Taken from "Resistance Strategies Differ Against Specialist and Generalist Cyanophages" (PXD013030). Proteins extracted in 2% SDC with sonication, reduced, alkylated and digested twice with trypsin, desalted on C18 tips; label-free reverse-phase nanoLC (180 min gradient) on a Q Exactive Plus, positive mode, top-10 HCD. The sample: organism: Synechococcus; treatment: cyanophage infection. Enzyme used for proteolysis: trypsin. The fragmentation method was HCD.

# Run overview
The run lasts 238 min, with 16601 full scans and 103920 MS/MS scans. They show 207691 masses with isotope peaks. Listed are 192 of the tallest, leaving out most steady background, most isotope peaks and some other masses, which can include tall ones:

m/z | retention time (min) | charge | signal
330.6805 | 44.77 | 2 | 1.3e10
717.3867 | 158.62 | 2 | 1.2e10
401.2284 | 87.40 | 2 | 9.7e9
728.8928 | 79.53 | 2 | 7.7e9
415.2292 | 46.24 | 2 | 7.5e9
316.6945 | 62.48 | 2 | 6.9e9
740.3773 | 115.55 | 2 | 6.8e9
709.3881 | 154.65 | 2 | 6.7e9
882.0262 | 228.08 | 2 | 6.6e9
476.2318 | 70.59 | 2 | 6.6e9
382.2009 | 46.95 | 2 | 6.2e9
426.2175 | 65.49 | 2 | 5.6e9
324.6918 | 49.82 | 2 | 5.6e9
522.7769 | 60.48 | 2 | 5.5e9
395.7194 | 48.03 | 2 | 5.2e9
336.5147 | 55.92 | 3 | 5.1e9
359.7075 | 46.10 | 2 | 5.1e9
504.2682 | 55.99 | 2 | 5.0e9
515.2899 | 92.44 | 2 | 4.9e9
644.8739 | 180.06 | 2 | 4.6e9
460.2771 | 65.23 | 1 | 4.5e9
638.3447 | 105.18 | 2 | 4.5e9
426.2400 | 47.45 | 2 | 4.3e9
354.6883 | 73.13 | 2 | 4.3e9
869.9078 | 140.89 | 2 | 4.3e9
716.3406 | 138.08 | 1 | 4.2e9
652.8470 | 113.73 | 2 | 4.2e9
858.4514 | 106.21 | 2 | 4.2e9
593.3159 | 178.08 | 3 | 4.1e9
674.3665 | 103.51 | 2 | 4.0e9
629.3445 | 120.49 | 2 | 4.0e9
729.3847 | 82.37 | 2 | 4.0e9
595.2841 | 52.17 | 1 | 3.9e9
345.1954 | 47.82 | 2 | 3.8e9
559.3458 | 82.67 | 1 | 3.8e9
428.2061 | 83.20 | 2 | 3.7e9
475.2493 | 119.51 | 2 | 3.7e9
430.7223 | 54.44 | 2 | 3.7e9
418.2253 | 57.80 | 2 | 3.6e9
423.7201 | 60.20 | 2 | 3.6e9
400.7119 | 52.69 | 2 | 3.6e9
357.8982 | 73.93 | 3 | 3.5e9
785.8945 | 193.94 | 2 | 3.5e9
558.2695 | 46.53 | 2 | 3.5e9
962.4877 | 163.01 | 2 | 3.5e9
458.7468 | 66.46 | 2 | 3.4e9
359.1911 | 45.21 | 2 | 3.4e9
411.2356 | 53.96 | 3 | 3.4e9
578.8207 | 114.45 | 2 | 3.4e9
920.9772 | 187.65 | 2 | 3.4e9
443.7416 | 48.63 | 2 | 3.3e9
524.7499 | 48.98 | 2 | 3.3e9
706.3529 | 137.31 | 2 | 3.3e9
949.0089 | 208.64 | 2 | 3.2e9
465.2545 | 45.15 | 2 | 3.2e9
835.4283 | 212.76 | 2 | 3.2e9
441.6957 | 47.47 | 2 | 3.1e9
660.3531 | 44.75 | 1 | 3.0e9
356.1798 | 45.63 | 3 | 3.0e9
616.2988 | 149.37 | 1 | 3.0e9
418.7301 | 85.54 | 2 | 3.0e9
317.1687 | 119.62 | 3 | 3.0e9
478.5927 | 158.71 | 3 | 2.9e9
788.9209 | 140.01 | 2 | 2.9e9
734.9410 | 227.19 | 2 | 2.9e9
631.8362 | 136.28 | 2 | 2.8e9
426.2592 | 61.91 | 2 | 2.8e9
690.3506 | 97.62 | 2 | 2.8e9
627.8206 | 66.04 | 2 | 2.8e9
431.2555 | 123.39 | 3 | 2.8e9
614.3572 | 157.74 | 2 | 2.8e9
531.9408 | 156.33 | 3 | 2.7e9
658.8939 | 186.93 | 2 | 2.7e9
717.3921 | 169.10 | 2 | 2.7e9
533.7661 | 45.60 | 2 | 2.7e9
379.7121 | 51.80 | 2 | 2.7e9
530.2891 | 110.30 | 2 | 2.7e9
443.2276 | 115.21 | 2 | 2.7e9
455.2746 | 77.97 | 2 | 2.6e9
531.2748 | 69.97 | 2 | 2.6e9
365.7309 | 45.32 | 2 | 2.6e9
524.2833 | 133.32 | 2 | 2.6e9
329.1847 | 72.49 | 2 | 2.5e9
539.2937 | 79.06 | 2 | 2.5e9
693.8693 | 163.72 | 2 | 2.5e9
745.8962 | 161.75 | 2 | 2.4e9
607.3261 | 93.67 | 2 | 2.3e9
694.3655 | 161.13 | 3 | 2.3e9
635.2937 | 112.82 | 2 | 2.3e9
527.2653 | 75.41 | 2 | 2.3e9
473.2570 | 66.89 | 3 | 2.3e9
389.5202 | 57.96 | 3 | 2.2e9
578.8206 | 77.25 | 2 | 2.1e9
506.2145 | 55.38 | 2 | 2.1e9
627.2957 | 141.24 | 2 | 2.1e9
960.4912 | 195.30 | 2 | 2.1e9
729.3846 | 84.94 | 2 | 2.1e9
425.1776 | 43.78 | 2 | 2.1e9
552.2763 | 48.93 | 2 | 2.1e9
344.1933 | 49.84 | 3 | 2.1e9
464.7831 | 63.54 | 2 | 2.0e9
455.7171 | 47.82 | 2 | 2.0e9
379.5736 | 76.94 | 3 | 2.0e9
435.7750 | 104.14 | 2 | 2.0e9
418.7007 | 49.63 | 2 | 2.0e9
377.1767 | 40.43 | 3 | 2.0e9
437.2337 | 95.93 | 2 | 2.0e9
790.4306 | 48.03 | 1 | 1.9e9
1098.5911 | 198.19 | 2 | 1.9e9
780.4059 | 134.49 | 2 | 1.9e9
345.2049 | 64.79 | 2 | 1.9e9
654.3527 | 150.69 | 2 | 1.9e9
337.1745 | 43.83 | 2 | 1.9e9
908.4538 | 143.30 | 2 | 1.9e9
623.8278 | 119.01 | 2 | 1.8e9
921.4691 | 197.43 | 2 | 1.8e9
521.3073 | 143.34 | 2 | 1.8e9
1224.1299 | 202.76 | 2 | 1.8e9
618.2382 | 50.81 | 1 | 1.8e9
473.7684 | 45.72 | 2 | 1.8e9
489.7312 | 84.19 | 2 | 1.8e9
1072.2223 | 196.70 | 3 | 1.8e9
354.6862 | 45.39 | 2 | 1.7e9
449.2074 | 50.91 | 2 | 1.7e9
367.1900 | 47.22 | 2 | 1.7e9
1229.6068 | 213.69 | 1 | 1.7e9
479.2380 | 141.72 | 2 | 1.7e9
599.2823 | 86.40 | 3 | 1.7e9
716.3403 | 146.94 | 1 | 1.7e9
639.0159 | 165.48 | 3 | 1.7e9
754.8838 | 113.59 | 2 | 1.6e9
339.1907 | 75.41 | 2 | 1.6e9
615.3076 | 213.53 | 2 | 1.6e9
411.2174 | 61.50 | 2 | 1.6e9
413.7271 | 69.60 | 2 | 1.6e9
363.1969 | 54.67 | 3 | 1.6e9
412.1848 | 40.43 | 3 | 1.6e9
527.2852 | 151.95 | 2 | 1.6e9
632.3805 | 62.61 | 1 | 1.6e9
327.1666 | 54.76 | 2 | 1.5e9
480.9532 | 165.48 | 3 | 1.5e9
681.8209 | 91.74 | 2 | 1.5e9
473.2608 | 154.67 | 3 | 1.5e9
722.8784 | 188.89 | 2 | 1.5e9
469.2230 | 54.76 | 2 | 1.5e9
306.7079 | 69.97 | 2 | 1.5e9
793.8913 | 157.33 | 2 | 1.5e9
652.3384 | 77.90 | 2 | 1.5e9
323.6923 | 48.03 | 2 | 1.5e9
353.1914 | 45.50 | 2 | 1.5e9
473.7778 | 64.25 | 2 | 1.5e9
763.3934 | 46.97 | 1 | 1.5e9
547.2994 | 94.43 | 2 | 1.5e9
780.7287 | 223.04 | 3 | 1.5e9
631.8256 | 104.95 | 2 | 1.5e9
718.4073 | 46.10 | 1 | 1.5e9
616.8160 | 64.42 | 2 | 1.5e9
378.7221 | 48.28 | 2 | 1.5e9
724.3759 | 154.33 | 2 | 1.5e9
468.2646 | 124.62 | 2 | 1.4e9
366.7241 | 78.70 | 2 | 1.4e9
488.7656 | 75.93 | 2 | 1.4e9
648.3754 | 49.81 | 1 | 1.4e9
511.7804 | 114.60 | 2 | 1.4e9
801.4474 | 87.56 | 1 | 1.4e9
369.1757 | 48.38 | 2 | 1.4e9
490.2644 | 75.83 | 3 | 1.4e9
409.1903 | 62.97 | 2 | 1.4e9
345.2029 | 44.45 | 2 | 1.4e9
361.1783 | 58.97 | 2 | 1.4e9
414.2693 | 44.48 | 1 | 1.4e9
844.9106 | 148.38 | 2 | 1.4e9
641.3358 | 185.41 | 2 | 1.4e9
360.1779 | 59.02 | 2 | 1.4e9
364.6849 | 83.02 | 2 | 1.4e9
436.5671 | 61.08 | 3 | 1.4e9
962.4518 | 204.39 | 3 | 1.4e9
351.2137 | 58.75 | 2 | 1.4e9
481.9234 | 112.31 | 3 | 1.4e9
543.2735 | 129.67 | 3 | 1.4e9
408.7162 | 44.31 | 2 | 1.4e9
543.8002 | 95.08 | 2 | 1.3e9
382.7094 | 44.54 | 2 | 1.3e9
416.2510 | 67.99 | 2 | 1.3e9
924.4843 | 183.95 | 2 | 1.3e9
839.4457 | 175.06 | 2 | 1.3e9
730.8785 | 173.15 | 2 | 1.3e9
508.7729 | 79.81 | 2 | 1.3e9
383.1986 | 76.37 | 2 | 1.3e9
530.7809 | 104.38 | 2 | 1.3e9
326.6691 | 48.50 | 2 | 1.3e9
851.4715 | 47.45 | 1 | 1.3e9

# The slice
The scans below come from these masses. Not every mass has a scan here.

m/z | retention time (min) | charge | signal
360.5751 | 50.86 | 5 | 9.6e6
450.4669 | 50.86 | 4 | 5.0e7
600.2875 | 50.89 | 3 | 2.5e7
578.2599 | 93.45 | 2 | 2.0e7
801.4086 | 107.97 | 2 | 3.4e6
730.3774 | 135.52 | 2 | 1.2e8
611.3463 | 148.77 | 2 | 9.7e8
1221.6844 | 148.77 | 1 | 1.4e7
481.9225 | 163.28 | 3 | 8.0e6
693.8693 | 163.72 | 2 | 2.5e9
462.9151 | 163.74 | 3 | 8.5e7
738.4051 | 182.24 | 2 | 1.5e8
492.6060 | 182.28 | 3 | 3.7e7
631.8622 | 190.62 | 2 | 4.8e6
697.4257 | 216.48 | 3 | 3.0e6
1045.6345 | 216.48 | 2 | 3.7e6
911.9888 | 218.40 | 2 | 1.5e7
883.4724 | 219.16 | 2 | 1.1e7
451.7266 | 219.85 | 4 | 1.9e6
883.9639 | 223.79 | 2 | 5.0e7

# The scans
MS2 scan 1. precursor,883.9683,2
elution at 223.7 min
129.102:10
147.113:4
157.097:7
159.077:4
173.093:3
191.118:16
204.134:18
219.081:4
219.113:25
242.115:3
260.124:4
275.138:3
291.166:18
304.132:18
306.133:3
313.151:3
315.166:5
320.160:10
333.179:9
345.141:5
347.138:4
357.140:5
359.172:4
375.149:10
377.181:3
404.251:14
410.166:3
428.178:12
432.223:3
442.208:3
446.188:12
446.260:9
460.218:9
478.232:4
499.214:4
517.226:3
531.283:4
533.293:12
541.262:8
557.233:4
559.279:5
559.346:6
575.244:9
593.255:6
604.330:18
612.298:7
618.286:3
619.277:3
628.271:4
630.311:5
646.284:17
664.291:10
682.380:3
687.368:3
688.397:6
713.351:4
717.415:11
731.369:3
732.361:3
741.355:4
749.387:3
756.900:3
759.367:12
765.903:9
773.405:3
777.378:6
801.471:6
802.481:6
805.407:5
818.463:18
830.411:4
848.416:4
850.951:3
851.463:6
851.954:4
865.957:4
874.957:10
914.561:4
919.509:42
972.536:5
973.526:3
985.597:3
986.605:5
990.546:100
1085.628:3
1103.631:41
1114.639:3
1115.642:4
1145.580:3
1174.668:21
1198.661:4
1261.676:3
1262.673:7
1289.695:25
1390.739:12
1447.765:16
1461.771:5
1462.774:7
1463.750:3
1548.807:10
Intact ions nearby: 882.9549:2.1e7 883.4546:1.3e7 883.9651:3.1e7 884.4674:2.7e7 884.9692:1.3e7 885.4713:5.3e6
Explained peaks:
m/z 129.102: y1-H2O
m/z 147.113: y1
m/z 159.077: internal-TG
m/z 173.093: internal-AT
m/z 191.118: a2
m/z 204.134: y2
m/z 219.113: b2
m/z 242.115: internal-TGT-H2O
m/z 260.124: internal-TGT
m/z 291.166: y3
m/z 320.160: b3
m/z 345.141: internal-GTN(deam)A
m/z 359.172: b4-H2O
m/z 375.149: internal-TGTN(deam)
m/z 377.181: b4
m/z 404.251: y4
m/z 460.218: b5-H2O
m/z 478.232: b5
m/z 533.293: y5
m/z 575.244: b6-H2O
m/z 593.255: b6
m/z 604.330: y6
m/z 646.284: b7-H2O
m/z 664.291: b7
m/z 687.368: y14-NH3^2
m/z 717.415: y7
m/z 749.387: a8
m/z 759.367: b8-H2O
m/z 765.903: y16-H2O^2
m/z 777.378: b8
m/z 818.463: y8
m/z 830.411: b9-H2O
m/z 848.416: b9
m/z 874.957: p-H2O^2
m/z 919.509: y9
m/z 972.536: y10-H2O
m/z 973.526: y10-NH3
m/z 990.546: y10
m/z 1085.628: y11-H2O
m/z 1103.631: y11
m/z 1145.580: b12-H2O
m/z 1174.668: y12
m/z 1289.695: y13
m/z 1390.739: y14
m/z 1447.765: y15
m/z 1548.807: y16
Peptide matches:
1) FATGTN(deam)AIATTLAELSGK, confident, 99%

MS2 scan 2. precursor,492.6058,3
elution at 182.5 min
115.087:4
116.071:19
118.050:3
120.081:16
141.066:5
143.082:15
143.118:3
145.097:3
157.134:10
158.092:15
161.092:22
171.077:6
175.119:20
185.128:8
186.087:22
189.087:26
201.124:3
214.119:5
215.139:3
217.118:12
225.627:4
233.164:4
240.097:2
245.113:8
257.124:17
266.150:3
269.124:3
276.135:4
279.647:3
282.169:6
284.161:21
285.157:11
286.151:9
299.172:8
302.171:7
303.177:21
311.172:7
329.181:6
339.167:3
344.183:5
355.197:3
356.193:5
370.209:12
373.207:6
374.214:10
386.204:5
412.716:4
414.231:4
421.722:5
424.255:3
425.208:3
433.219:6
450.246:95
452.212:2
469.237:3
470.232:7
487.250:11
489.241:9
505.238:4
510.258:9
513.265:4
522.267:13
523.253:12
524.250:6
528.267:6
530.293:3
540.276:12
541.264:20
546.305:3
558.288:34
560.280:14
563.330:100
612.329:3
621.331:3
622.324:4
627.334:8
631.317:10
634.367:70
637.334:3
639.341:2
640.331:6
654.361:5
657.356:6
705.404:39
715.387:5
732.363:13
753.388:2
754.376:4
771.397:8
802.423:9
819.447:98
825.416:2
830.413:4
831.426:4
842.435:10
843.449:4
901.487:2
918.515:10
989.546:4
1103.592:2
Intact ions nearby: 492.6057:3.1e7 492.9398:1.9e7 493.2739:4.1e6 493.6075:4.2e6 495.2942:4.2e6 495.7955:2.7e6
Explained peaks:
m/z 115.087: internal-AA-CO
m/z 120.081: immonium F
m/z 143.082: internal-AA
m/z 157.134: internal-LA-CO
m/z 158.092: y1-NH3
m/z 161.092: a2
m/z 171.077: b2-H2O
m/z 175.119: y1
m/z 185.128: internal-LA
m/z 186.087: internal-AN
m/z 189.087: b2
m/z 214.119: internal-VN
m/z 215.139: internal-TL
m/z 225.627: y3^2
m/z 257.124: internal-ANA
m/z 276.135: internal-FQ
m/z 282.169: y4^2
m/z 284.161: b3-H2O
m/z 285.157: internal-NAV
m/z 286.151: y2-NH3
m/z 299.172: internal-LAN
m/z 302.171: b3
m/z 303.177: y2
m/z 355.197: b4-H2O
m/z 356.193: internal-ANAV
m/z 370.209: internal-LANA
m/z 373.207: b4
m/z 433.219: y3-NH3
m/z 450.246: y3
m/z 469.237: b5-H2O
m/z 487.250: b5
m/z 530.293: a6
m/z 540.276: b6-H2O
m/z 541.264: b6-NH3
m/z 546.305: y4-NH3
m/z 558.288: b6
m/z 563.330: y4
m/z 634.367: y5
m/z 639.341: b7-H2O
m/z 640.331: b7-NH3
m/z 657.356: b7
m/z 705.404: y6
m/z 753.388: b8-H2O
m/z 754.376: b8-NH3
m/z 771.397: b8
m/z 802.423: y7-NH3
m/z 819.447: y7
m/z 825.416: b9-NH3
m/z 842.435: b9
m/z 901.487: y8-NH3
m/z 918.515: y8
m/z 989.546: y9
m/z 1103.592: y10
Peptide matches:
1) STLANAVNAALFQR, confident, 99%

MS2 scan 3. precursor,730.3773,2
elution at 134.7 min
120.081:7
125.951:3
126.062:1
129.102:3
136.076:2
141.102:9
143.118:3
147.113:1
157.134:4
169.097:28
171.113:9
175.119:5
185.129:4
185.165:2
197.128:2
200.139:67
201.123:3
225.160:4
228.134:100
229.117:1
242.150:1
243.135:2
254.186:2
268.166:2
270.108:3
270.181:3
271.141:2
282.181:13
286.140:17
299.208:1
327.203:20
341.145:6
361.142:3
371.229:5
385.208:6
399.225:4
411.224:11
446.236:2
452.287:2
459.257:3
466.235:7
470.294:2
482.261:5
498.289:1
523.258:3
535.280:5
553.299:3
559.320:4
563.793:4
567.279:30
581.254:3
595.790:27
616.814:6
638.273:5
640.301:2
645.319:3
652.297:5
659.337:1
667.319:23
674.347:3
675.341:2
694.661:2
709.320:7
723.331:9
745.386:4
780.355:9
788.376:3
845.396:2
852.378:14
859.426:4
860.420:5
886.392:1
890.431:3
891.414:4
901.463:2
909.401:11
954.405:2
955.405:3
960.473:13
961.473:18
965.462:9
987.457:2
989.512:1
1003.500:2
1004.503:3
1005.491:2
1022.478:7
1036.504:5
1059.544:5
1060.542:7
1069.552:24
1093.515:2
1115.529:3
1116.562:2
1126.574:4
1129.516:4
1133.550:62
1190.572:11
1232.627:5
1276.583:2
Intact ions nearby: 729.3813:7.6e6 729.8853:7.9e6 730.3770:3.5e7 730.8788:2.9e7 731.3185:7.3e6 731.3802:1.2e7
Explained peaks:
m/z 129.102: y1-H2O
m/z 141.102: internal-PA-CO
m/z 147.113: y1
m/z 157.134: internal-AI-CO
m/z 169.097: internal-PA
m/z 185.129: internal-AI
m/z 197.128: internal-VP
m/z 200.139: a2
m/z 228.134: b2
m/z 243.135: internal-IE
m/z 268.166: internal-VPA
m/z 282.181: internal-PAI
m/z 299.208: a3
m/z 327.203: b3
m/z 385.208: internal-AIEA
m/z 411.224: internal-PAIE
m/z 466.235: y4
m/z 482.261: internal-PAIEA
m/z 535.280: y11-CH4SO^2
m/z 553.299: internal-PAIEAA
m/z 567.279: y11^2
m/z 581.254: y5
m/z 616.814: y12^2
m/z 652.297: y6
m/z 659.337: y7-CH4SO
m/z 723.331: y7
m/z 788.376: y8-CH4SO
m/z 852.378: y8
m/z 901.463: y9-CH4SO
m/z 965.462: y9
m/z 1036.504: y10
m/z 1069.552: y11-CH4SO
m/z 1133.550: y11
m/z 1232.627: y12
Peptide matches:
1) (cam)-GLVPAIEAADAM(ox)TK, possible, 40%

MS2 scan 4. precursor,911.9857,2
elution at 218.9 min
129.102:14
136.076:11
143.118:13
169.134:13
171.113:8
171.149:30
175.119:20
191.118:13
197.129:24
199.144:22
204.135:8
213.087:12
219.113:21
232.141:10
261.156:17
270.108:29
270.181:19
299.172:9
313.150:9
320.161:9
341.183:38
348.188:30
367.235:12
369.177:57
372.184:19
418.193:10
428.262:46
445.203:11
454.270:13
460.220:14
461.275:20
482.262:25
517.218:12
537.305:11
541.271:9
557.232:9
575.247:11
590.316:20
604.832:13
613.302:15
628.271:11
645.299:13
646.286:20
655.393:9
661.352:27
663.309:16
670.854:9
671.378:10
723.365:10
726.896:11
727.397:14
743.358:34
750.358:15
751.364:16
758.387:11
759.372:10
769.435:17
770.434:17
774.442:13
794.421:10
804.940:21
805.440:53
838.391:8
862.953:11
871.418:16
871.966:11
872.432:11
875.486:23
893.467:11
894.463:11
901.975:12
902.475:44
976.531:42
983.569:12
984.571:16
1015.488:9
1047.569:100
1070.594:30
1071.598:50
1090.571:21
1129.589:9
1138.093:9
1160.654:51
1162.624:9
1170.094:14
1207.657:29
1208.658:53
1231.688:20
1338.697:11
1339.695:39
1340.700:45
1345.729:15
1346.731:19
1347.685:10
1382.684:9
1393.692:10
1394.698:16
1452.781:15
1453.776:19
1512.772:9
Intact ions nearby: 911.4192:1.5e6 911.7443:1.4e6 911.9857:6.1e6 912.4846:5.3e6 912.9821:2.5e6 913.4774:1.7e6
Explained peaks: no ion series assigned
Peptide matches: unknown

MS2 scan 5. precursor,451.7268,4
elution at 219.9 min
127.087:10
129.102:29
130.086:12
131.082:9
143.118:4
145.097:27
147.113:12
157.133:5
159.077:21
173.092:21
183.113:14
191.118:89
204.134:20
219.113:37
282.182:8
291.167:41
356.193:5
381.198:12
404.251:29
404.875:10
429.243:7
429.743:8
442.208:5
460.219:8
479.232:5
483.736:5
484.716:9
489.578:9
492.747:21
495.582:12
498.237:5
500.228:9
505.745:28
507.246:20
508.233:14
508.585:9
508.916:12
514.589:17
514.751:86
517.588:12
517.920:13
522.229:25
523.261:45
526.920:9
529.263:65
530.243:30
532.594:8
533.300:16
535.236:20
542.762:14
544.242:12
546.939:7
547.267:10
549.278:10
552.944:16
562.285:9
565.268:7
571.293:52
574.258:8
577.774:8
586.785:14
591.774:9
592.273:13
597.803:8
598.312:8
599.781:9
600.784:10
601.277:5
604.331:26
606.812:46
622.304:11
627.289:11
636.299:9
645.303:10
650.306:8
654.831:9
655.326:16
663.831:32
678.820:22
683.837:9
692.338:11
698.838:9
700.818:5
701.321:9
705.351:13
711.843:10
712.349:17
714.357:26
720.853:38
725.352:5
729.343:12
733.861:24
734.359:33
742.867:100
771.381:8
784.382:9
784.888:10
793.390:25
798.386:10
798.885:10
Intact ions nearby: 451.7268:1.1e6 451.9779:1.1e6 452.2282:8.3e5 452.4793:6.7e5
Explained peaks: no ion series assigned
Peptide matches: no reliable match

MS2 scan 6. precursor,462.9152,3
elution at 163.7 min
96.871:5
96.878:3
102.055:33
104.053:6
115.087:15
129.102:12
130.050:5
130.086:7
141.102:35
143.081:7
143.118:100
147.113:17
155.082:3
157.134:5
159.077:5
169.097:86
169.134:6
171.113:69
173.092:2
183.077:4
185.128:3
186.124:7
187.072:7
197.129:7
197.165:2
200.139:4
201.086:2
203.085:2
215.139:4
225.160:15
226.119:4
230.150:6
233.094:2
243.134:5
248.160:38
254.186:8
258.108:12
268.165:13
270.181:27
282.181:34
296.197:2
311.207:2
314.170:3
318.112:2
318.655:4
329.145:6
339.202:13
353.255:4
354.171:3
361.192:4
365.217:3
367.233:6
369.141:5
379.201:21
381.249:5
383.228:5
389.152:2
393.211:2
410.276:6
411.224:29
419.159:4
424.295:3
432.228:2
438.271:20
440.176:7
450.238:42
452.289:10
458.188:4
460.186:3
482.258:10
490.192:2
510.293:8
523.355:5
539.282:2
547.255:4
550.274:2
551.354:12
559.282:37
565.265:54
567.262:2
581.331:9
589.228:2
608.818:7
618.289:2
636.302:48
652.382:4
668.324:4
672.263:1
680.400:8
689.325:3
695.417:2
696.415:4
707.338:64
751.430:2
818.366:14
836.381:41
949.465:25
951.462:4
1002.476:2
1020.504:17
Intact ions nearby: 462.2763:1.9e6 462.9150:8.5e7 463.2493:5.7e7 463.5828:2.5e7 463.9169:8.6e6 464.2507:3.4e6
Explained peaks:
m/z 102.055: immonium E
m/z 104.053: immonium M
m/z 115.087: internal-AA-CO
m/z 129.102: y1-H2O
m/z 130.086: y1-NH3
m/z 141.102: internal-PA-CO
m/z 143.081: internal-AA
m/z 143.118: a2
m/z 147.113: y1
m/z 157.134: internal-AI-CO
m/z 159.077: internal-AD-CO
m/z 169.097: internal-PA
m/z 169.134: internal-VP-CO
m/z 171.113: b2
m/z 173.092: internal-EA-CO
m/z 183.077: internal-EA-H2O
m/z 185.128: internal-AI
m/z 187.072: internal-AD
m/z 197.129: internal-VP
m/z 201.086: internal-EA
m/z 203.085: internal-AM
m/z 215.139: internal-IE-CO
m/z 230.150: y2-H2O
m/z 233.094: internal-MT
m/z 243.134: internal-IE
m/z 248.160: y2
m/z 258.108: internal-AAD
m/z 268.165: internal-VPA
m/z 270.181: b3
m/z 282.181: internal-PAI
m/z 314.170: internal-AIE
m/z 318.112: internal-DAM
m/z 318.655: y6^2
m/z 329.145: internal-AADA
m/z 354.171: y7^2
m/z 361.192: y3-H2O
m/z 367.233: b4
m/z 379.201: y3
m/z 381.249: internal-LVPA
m/z 389.152: internal-ADAM
m/z 410.276: a5
m/z 411.224: internal-PAIE
m/z 419.159: internal-DAMT
m/z 432.228: y4-H2O
m/z 438.271: b5
m/z 450.238: y4
m/z 482.258: internal-PAIEA
m/z 547.255: y5-H2O
m/z 550.274: y11-H2O^2
m/z 551.354: b6
m/z 559.282: y11^2
m/z 565.265: y5
m/z 608.818: y12^2
m/z 618.289: y6-H2O
m/z 636.302: y6
m/z 680.400: b7
m/z 689.325: y7-H2O
m/z 707.338: y7
m/z 751.430: b8
m/z 818.366: y8-H2O
m/z 836.381: y8
m/z 949.465: y9
m/z 1020.504: y10
Peptide matches:
1) GLVPAIEAADAMTK, confident, 99%

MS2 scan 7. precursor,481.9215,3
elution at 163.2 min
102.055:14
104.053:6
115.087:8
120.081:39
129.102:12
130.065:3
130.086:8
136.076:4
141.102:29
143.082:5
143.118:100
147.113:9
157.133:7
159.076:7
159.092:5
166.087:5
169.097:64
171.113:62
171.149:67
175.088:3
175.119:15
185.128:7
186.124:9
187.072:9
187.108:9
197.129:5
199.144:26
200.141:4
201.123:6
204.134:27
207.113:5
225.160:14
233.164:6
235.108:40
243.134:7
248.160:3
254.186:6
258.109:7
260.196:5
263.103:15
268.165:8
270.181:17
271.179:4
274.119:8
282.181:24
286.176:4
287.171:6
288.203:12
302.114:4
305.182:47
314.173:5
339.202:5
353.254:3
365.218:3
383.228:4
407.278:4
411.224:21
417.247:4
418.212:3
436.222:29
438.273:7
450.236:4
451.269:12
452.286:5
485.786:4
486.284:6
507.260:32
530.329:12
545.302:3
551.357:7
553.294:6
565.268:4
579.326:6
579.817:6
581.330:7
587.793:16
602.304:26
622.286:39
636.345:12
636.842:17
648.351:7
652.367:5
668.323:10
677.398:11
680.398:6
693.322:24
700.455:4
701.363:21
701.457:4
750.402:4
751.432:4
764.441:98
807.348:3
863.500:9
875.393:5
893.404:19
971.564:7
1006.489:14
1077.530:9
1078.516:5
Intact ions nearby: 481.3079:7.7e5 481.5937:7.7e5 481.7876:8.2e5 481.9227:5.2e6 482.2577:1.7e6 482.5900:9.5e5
Compared with scan 6, this peptide measures about 57.02 Da heavier. Recurring here: scan 6's b2, b3, b5, b6, b7 and b8. Moved by the same mass: that scan's y1 to 204.134, y2 to 305.182, y3 to 436.222, y4 to 507.260, y5 to 622.286.
Explained peaks:
m/z 102.055: immonium E
m/z 104.053: immonium M
m/z 143.118: a2
m/z 171.113: b2
m/z 186.124: y1-H2O
m/z 187.108: y1-NH3
m/z 204.134: y1
m/z 258.109: internal-AAD
m/z 268.165: internal-VPA
m/z 270.181: b3
m/z 282.181: internal-PAI
m/z 287.171: y2-H2O
m/z 305.182: y2
m/z 314.173: internal-AIE
m/z 411.224: internal-PAIE
m/z 418.212: y3-H2O
m/z 436.222: y3
m/z 438.273: b5
m/z 507.260: y4
m/z 551.357: b6
m/z 553.294: internal-PAIEAA
m/z 587.793: y11^2
m/z 622.286: y5
m/z 680.398: b7
m/z 693.322: y6
m/z 751.432: b8
m/z 875.393: y8-H2O
m/z 893.404: y8
m/z 1006.489: y9
m/z 1077.530: y10
Peptide matches:
1) GLVPAIEAADAMTK(cam), likely, 75%

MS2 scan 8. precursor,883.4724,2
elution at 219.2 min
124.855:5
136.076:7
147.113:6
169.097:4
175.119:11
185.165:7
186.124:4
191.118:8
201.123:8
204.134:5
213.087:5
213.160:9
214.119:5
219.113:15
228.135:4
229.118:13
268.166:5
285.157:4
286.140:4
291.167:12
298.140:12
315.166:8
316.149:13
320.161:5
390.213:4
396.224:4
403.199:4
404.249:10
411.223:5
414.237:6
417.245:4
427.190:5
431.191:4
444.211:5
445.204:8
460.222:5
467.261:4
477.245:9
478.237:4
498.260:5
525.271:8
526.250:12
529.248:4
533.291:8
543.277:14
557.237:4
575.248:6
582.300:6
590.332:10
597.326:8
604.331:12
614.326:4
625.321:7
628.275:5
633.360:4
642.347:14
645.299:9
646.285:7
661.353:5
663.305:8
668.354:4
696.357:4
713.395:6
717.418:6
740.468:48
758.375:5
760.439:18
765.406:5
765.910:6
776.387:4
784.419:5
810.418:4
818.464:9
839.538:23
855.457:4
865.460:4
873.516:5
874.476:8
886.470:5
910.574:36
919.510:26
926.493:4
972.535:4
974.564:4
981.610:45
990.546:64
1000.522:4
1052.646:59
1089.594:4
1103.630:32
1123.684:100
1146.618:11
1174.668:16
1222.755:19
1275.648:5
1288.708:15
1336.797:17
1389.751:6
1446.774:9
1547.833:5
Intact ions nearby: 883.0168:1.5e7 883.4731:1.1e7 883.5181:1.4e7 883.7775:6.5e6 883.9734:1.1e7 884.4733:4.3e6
Compared with scan 1, this peptide measures about 0.99 Da lighter. Recurring here: scan 1's y5, y6, y7, y8, y9, y10, y11 and y12. Moved by the same mass: that scan's b7 to 663.305, b8 to 776.387, y13 to 1288.708, y14 to 1389.751, y15 to 1446.774.
Explained peaks:
m/z 147.113: y1
m/z 186.124: y2-H2O
m/z 191.118: a2
m/z 204.134: y2
m/z 219.113: b2
m/z 291.167: y3
m/z 320.161: b3
m/z 404.249: y4
m/z 460.222: b5-H2O
m/z 533.291: y5
m/z 575.248: b6-NH3
m/z 604.331: y6
m/z 645.299: b7-H2O
m/z 646.285: b7-NH3
m/z 663.305: b7
m/z 717.418: y7
m/z 758.375: b8-H2O
m/z 765.406: y16-H2O^2
m/z 765.910: y16-NH3^2
m/z 776.387: b8
m/z 818.464: y8
m/z 874.476: p-H2O^2
m/z 919.510: y9
m/z 972.535: y10-H2O
m/z 990.546: y10
m/z 1103.630: y11
m/z 1174.668: y12
m/z 1288.708: y13
m/z 1389.751: y14
m/z 1446.774: y15
m/z 1547.833: y16
Peptide matches:
1) FATGTNAIATTLAELSGK, confident, 99%
Further peaks fit a co-eluting peptide: VESLNVAAAAVPLLLER, charge 2, m/z 883.02; its peaks: y1 175.119, b2 229.118, b3 316.149, y3 417.245, b5 543.277, b6 642.347, y6 740.468, b8 784.419, y7 839.538, b9 855.457, y8 910.574, b10 926.493, y9 981.610, y10 1052.646, y11 1123.684, y12 1222.755, y13 1336.797

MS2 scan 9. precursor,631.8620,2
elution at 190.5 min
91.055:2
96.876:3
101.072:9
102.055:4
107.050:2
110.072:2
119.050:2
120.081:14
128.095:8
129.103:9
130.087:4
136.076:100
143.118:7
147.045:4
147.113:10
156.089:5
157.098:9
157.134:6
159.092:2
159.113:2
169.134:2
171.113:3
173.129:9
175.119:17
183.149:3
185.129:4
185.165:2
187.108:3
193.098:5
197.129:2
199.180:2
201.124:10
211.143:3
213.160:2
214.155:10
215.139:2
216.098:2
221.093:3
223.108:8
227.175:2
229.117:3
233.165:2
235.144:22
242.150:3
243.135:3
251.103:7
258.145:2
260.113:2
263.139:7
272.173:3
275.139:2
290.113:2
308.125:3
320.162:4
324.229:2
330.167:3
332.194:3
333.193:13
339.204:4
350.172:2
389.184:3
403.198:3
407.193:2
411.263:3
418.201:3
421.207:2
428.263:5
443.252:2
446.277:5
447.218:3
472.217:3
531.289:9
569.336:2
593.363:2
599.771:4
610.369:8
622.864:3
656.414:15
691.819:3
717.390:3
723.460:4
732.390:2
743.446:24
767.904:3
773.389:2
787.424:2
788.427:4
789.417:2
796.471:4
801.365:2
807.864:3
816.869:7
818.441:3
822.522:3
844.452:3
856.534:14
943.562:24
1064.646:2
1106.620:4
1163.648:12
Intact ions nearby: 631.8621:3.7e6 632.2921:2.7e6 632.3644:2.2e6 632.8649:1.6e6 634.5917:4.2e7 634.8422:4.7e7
Explained peaks:
m/z 129.103: a2
m/z 130.087: y1-NH3
m/z 136.076: immonium Y
m/z 147.113: y1
m/z 157.098: b2
m/z 159.092: immonium W
m/z 173.129: internal-SL-CO
m/z 183.149: internal-PL-CO
m/z 193.098: internal-GY-CO
m/z 199.180: internal-LL-CO
m/z 201.124: internal-SL
m/z 211.143: internal-PL
m/z 221.093: internal-GY
m/z 223.108: internal-YS-CO
m/z 227.175: internal-LL
m/z 251.103: internal-YS
m/z 290.113: internal-GYS-H2O
m/z 308.125: internal-GYS
m/z 320.162: b3
m/z 324.229: internal-PLL
m/z 333.193: y2
m/z 389.184: b4-H2O
m/z 407.193: b4
m/z 411.263: internal-LSPL
m/z 421.207: internal-GYSL
m/z 428.263: y3-H2O
m/z 446.277: y3
m/z 656.414: y5
m/z 743.446: y6
m/z 856.534: y7
m/z 943.562: y8
m/z 1106.620: y9
m/z 1163.648: y10
Peptide matches:
1) VGYSLSPLLWK, confident, 99%

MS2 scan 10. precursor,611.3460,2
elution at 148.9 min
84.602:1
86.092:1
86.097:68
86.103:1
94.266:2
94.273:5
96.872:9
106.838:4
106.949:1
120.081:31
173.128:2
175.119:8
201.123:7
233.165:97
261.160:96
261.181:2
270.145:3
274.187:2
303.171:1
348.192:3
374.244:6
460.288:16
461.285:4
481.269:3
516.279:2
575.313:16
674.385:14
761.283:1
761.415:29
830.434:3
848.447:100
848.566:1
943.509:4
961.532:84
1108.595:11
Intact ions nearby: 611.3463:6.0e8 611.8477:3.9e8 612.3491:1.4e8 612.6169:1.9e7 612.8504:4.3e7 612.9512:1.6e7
Explained peaks:
m/z 86.097: immonium L/I
m/z 120.081: immonium F
m/z 173.128: internal-IS-CO
m/z 175.119: y1
m/z 201.123: internal-IS
m/z 233.165: a2
m/z 261.160: b2
m/z 274.187: y2
m/z 348.192: internal-FIS
m/z 374.244: b3
m/z 460.288: y4
m/z 481.269: y9^2
m/z 575.313: y5
m/z 674.385: y6
m/z 761.415: y7
m/z 830.434: y8-H2O
m/z 848.447: y8
m/z 961.532: y9
m/z 1108.595: y10
Peptide matches:
1) IFISSVDSVVR, confident, 99%

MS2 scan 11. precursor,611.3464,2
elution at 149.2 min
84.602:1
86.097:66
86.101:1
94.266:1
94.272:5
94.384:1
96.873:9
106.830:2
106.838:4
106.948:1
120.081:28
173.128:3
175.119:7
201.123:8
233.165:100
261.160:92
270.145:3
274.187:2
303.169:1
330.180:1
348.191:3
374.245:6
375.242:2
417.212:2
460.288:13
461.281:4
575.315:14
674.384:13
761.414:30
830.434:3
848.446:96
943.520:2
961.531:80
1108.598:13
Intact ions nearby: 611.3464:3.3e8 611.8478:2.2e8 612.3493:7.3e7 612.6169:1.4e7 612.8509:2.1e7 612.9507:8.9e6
Same precursor as scan 10 and at about the same time. Shared peaks include that scan's y2, y4, y5, y6, y7, y8, y9 and y10.
Explained peaks:
m/z 86.097: immonium L/I
m/z 120.081: immonium F
m/z 173.128: internal-IS-CO
m/z 175.119: y1
m/z 201.123: internal-IS
m/z 233.165: a2
m/z 261.160: b2
m/z 274.187: y2
m/z 330.180: internal-FIS-H2O
m/z 348.191: internal-FIS
m/z 374.245: b3
m/z 460.288: y4
m/z 575.315: y5
m/z 674.384: y6
m/z 761.414: y7
m/z 830.434: y8-H2O
m/z 848.446: y8
m/z 943.520: y9-H2O
m/z 961.531: y9
m/z 1108.598: y10
Peptide matches:
1) IFISSVDSVVR, confident, 99%

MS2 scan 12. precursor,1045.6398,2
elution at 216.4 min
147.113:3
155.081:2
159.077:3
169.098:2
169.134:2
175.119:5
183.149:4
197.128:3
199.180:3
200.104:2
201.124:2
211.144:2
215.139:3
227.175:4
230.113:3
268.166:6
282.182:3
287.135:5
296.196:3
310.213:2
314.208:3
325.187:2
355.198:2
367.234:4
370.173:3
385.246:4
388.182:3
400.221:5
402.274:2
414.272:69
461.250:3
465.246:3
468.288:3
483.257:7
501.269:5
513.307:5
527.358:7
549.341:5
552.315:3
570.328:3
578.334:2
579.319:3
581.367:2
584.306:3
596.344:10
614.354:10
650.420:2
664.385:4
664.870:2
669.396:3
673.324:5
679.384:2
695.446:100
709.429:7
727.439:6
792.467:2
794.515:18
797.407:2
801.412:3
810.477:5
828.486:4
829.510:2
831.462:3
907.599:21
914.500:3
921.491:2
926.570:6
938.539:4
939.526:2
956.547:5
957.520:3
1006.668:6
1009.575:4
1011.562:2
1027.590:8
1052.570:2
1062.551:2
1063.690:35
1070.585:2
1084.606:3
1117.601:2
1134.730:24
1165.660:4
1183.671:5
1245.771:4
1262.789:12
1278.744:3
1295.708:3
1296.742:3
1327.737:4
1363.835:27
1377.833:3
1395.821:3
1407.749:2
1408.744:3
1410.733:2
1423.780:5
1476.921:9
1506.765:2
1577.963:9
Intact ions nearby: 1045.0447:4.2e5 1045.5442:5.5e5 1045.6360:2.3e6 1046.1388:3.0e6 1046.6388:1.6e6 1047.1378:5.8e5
Explained peaks:
m/z 147.113: y1
m/z 155.081: internal-PG
m/z 159.077: internal-SA
m/z 169.098: internal-PA
m/z 169.134: internal-VP-CO
m/z 183.149: internal-LP-CO
m/z 197.128: internal-VP
m/z 199.180: a2
m/z 200.104: internal-AQ
m/z 201.124: internal-LS
m/z 211.144: internal-LP
m/z 215.139: internal-TL
m/z 227.175: b2
m/z 230.113: internal-QT
m/z 268.166: internal-VPA
m/z 282.182: internal-PAL
m/z 287.135: internal-SAQ
m/z 296.196: b3-H2O
m/z 310.213: internal-LVP
m/z 314.208: b3
m/z 367.234: b4-H2O
m/z 385.246: b4
m/z 388.182: internal-SAQT
m/z 400.221: internal-LSAQ
m/z 414.272: y4
m/z 513.307: b5
m/z 527.358: y5
m/z 549.341: internal-PALPGI
m/z 581.367: y6-NH3
m/z 596.344: b6-H2O
m/z 614.354: b6
m/z 695.446: y7
m/z 709.429: b7-H2O
m/z 727.439: b7
m/z 794.515: y8
m/z 810.477: b8-H2O
m/z 828.486: b8
m/z 907.599: y9
m/z 938.539: b9-H2O
m/z 939.526: b9-NH3
m/z 956.547: b9
m/z 1006.668: y10
m/z 1009.575: b10-H2O
m/z 1027.590: b10
m/z 1063.690: y11
m/z 1084.606: b11
m/z 1134.730: y12
m/z 1165.660: b12-H2O
m/z 1183.671: b12
m/z 1245.771: y13-NH3
m/z 1262.789: y13
m/z 1278.744: b13-H2O
m/z 1296.742: b13
m/z 1363.835: y14
m/z 1395.821: b14
m/z 1476.921: y15
m/z 1577.963: y16
Peptide matches:
1) LLSAQTLTQAGVLVPALPGIK, probable, 90%

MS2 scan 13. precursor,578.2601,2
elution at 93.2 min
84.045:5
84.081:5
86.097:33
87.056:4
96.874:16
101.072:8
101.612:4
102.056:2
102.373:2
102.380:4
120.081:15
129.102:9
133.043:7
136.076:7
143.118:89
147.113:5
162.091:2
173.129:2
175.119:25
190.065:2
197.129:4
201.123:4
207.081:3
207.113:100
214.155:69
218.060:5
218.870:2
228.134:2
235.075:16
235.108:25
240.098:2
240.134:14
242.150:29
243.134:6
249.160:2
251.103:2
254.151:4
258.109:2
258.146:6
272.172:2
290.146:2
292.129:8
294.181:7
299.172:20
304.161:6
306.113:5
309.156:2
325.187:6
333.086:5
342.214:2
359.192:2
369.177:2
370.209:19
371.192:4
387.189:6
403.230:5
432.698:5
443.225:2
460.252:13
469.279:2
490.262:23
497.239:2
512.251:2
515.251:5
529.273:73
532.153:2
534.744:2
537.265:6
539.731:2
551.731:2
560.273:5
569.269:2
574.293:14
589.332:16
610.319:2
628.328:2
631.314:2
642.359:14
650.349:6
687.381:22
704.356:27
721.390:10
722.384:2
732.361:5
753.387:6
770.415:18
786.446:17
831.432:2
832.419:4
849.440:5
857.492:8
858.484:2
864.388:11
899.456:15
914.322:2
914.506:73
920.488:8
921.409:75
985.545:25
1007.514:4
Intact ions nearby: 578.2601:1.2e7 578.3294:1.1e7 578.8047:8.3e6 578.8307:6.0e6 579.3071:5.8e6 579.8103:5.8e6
Explained peaks:
m/z 84.045: immonium E-H2O
m/z 102.056: immonium E
m/z 120.081: immonium F
m/z 133.043: immonium C(cam)
m/z 175.119: y1
m/z 207.113: a2
m/z 235.108: b2
m/z 292.129: b3
m/z 304.161: y2
m/z 333.086: internal-GC(cam)D
m/z 403.230: y3
m/z 432.698: y7^2
m/z 490.262: y4
m/z 534.744: y9^2
m/z 589.332: y5
m/z 704.356: y6
m/z 864.388: y7
m/z 921.409: y8
Peptide matches:
1) SFGC(cam)DVSVER, confident, 99%

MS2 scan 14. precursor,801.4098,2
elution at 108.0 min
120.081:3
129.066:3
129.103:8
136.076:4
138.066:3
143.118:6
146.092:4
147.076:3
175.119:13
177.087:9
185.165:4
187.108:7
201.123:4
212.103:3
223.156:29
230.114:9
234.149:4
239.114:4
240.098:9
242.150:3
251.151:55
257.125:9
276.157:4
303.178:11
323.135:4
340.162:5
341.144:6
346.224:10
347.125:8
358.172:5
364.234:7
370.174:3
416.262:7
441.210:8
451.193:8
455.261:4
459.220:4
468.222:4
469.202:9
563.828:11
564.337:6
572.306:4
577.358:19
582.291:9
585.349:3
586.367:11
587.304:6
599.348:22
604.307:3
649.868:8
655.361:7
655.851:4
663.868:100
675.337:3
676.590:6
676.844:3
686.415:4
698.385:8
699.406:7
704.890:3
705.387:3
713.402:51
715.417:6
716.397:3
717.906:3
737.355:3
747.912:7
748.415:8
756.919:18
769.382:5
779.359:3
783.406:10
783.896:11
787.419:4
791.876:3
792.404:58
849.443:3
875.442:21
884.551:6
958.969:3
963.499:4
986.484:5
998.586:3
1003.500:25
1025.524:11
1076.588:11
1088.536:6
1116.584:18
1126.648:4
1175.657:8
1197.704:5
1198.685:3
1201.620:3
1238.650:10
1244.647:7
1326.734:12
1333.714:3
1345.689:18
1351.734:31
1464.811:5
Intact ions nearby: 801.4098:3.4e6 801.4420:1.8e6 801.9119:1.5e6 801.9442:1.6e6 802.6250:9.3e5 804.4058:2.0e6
Explained peaks:
m/z 175.119: y1
m/z 239.114: b2-H2O
m/z 240.098: b2-NH3
m/z 257.125: b2
m/z 303.178: y2
m/z 340.162: b3-H2O
m/z 341.144: b3-NH3
m/z 358.172: b3
m/z 416.262: y3
m/z 468.222: b4-H2O
m/z 469.202: b4-NH3
m/z 582.291: b5-NH3
m/z 586.367: y5
m/z 698.385: y6-NH3
m/z 715.417: y6
m/z 792.404: p-H2O^2
m/z 875.442: y7
m/z 1003.500: y8
m/z 1116.584: y9
m/z 1244.647: y10
m/z 1345.689: y11
Peptide matches:
1) QQTQLQC(cam)EGLIQR, confident, 99%

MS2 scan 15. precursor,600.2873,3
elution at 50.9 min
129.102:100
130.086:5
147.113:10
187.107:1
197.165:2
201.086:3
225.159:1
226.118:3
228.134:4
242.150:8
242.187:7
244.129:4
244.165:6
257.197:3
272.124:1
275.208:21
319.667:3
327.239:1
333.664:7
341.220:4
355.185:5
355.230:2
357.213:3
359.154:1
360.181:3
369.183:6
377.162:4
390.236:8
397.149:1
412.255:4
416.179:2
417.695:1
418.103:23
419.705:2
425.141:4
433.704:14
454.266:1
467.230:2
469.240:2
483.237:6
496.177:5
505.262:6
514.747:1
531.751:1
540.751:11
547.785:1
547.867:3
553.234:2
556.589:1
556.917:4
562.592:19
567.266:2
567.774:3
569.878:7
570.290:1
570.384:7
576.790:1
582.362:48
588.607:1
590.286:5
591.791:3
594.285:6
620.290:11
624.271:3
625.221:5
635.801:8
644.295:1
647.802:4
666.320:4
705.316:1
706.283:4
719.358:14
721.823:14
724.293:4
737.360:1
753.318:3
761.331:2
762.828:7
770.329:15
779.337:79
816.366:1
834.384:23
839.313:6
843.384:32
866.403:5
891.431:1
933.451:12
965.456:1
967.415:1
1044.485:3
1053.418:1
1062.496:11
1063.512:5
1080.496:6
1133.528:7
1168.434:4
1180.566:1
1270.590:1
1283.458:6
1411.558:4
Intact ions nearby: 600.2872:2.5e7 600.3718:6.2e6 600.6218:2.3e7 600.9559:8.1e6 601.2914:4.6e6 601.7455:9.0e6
Explained peaks:
m/z 129.102: y1-H2O
m/z 130.086: y1-NH3
m/z 147.113: y1
m/z 187.107: y3-NH3^2
m/z 201.086: internal-AE
m/z 225.159: b2-NH3
m/z 242.187: b2
m/z 244.129: y4-H2O^2
m/z 257.197: y2-H2O
m/z 275.208: y2
m/z 333.664: b6^2
m/z 357.213: b3
m/z 359.154: internal-DDK
m/z 360.181: y6^2
m/z 369.183: b7^2
m/z 390.236: y3
m/z 416.179: internal-KDGD
m/z 417.695: y7^2
m/z 425.141: internal-DGDH
m/z 433.704: b8^2
m/z 467.230: y8^2
m/z 483.237: b9^2
m/z 505.262: y4
m/z 531.751: y9^2
m/z 540.751: b10^2
m/z 562.592: y15^3
m/z 567.266: y10^2
m/z 590.286: b11^2
m/z 594.285: p-H2O^3
m/z 620.290: y5
m/z 635.801: y11^2
m/z 647.802: b12^2
m/z 666.320: b6
m/z 705.316: b13^2
m/z 719.358: y6
m/z 721.823: y13^2
m/z 737.360: b7
m/z 762.828: b14^2
m/z 770.329: y14-H2O^2
m/z 779.337: y14^2
m/z 816.366: y7-H2O
m/z 834.384: y7
m/z 843.384: y15^2
m/z 866.403: b8
m/z 933.451: y8
m/z 1044.485: y9-H2O
m/z 1062.496: y9
m/z 1080.496: b10
m/z 1133.528: y10
m/z 1270.590: y11
Peptide matches:
1) IKDGDHAEVDVDDDKK, confident, 99%

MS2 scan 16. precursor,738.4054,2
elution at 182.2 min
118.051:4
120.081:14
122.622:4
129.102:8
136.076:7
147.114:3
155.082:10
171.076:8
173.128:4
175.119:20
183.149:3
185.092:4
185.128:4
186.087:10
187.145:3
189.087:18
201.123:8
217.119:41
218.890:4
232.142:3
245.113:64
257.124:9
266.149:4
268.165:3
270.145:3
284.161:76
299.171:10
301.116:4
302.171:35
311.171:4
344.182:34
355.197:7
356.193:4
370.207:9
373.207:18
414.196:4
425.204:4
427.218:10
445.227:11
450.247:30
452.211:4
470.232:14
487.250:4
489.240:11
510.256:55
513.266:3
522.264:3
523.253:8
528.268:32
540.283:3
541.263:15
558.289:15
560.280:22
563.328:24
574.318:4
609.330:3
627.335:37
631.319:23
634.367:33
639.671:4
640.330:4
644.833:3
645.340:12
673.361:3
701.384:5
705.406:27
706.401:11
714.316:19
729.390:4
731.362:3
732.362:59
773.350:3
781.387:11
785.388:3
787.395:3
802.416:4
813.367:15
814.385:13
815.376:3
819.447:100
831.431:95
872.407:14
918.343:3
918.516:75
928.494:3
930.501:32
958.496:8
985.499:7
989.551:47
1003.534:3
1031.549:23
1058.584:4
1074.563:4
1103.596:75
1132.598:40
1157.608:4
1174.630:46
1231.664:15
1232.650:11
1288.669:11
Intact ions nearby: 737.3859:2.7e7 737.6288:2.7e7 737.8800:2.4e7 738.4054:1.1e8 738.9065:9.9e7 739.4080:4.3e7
Same neutral mass as scan 2, at another charge and at about the same time. Recurring here: that scan's y3, y4, y5, y6, y7, y8, y9 and y10.
Explained peaks:
m/z 120.081: immonium F
m/z 171.076: b2-H2O
m/z 175.119: y1
m/z 185.128: internal-LA
m/z 186.087: internal-AN
m/z 189.087: b2
m/z 257.124: internal-ANA
m/z 284.161: b3-H2O
m/z 299.171: internal-LAN
m/z 302.171: b3
m/z 355.197: b4-H2O
m/z 356.193: internal-ANAV
m/z 370.207: internal-LANA
m/z 373.207: b4
m/z 450.247: y3
m/z 487.250: b5
m/z 540.283: b6-H2O
m/z 541.263: b6-NH3
m/z 558.289: b6
m/z 563.328: y4
m/z 634.367: y5
m/z 640.330: b7-NH3
m/z 705.406: y6
m/z 729.390: p-H2O^2
m/z 802.416: y7-NH3
m/z 819.447: y7
m/z 918.516: y8
m/z 989.551: y9
m/z 1103.596: y10
m/z 1157.608: y11-NH3
m/z 1174.630: y11
Peptide matches:
1) STLANAVNAALFQR, confident, 99%

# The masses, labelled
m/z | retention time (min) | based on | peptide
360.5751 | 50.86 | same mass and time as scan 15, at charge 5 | IKDGDHAEVDVDDDKK
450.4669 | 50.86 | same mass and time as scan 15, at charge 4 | IKDGDHAEVDVDDDKK
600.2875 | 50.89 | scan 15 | IKDGDHAEVDVDDDKK
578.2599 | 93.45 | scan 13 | SFGC(cam)DVSVER
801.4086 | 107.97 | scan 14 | QQTQLQC(cam)EGLIQR
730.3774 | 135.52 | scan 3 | (cam)-GLVPAIEAADAM(ox)TK (only a guess)
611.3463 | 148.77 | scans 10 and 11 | IFISSVDSVVR
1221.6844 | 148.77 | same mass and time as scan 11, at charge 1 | IFISSVDSVVR
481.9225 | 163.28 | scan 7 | GLVPAIEAADAMTK(cam) (uncertain)
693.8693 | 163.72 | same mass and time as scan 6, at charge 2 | GLVPAIEAADAMTK
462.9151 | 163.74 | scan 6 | GLVPAIEAADAMTK
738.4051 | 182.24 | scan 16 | STLANAVNAALFQR
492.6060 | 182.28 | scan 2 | STLANAVNAALFQR
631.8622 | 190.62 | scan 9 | VGYSLSPLLWK
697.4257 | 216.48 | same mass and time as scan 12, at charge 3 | LLSAQTLTQAGVLVPALPGIK
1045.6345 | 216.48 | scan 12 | LLSAQTLTQAGVLVPALPGIK
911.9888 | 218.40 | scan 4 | unassigned
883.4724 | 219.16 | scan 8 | FATGTNAIATTLAELSGK
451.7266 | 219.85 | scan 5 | unassigned
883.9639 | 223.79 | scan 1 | FATGTN(deam)AIATTLAELSGK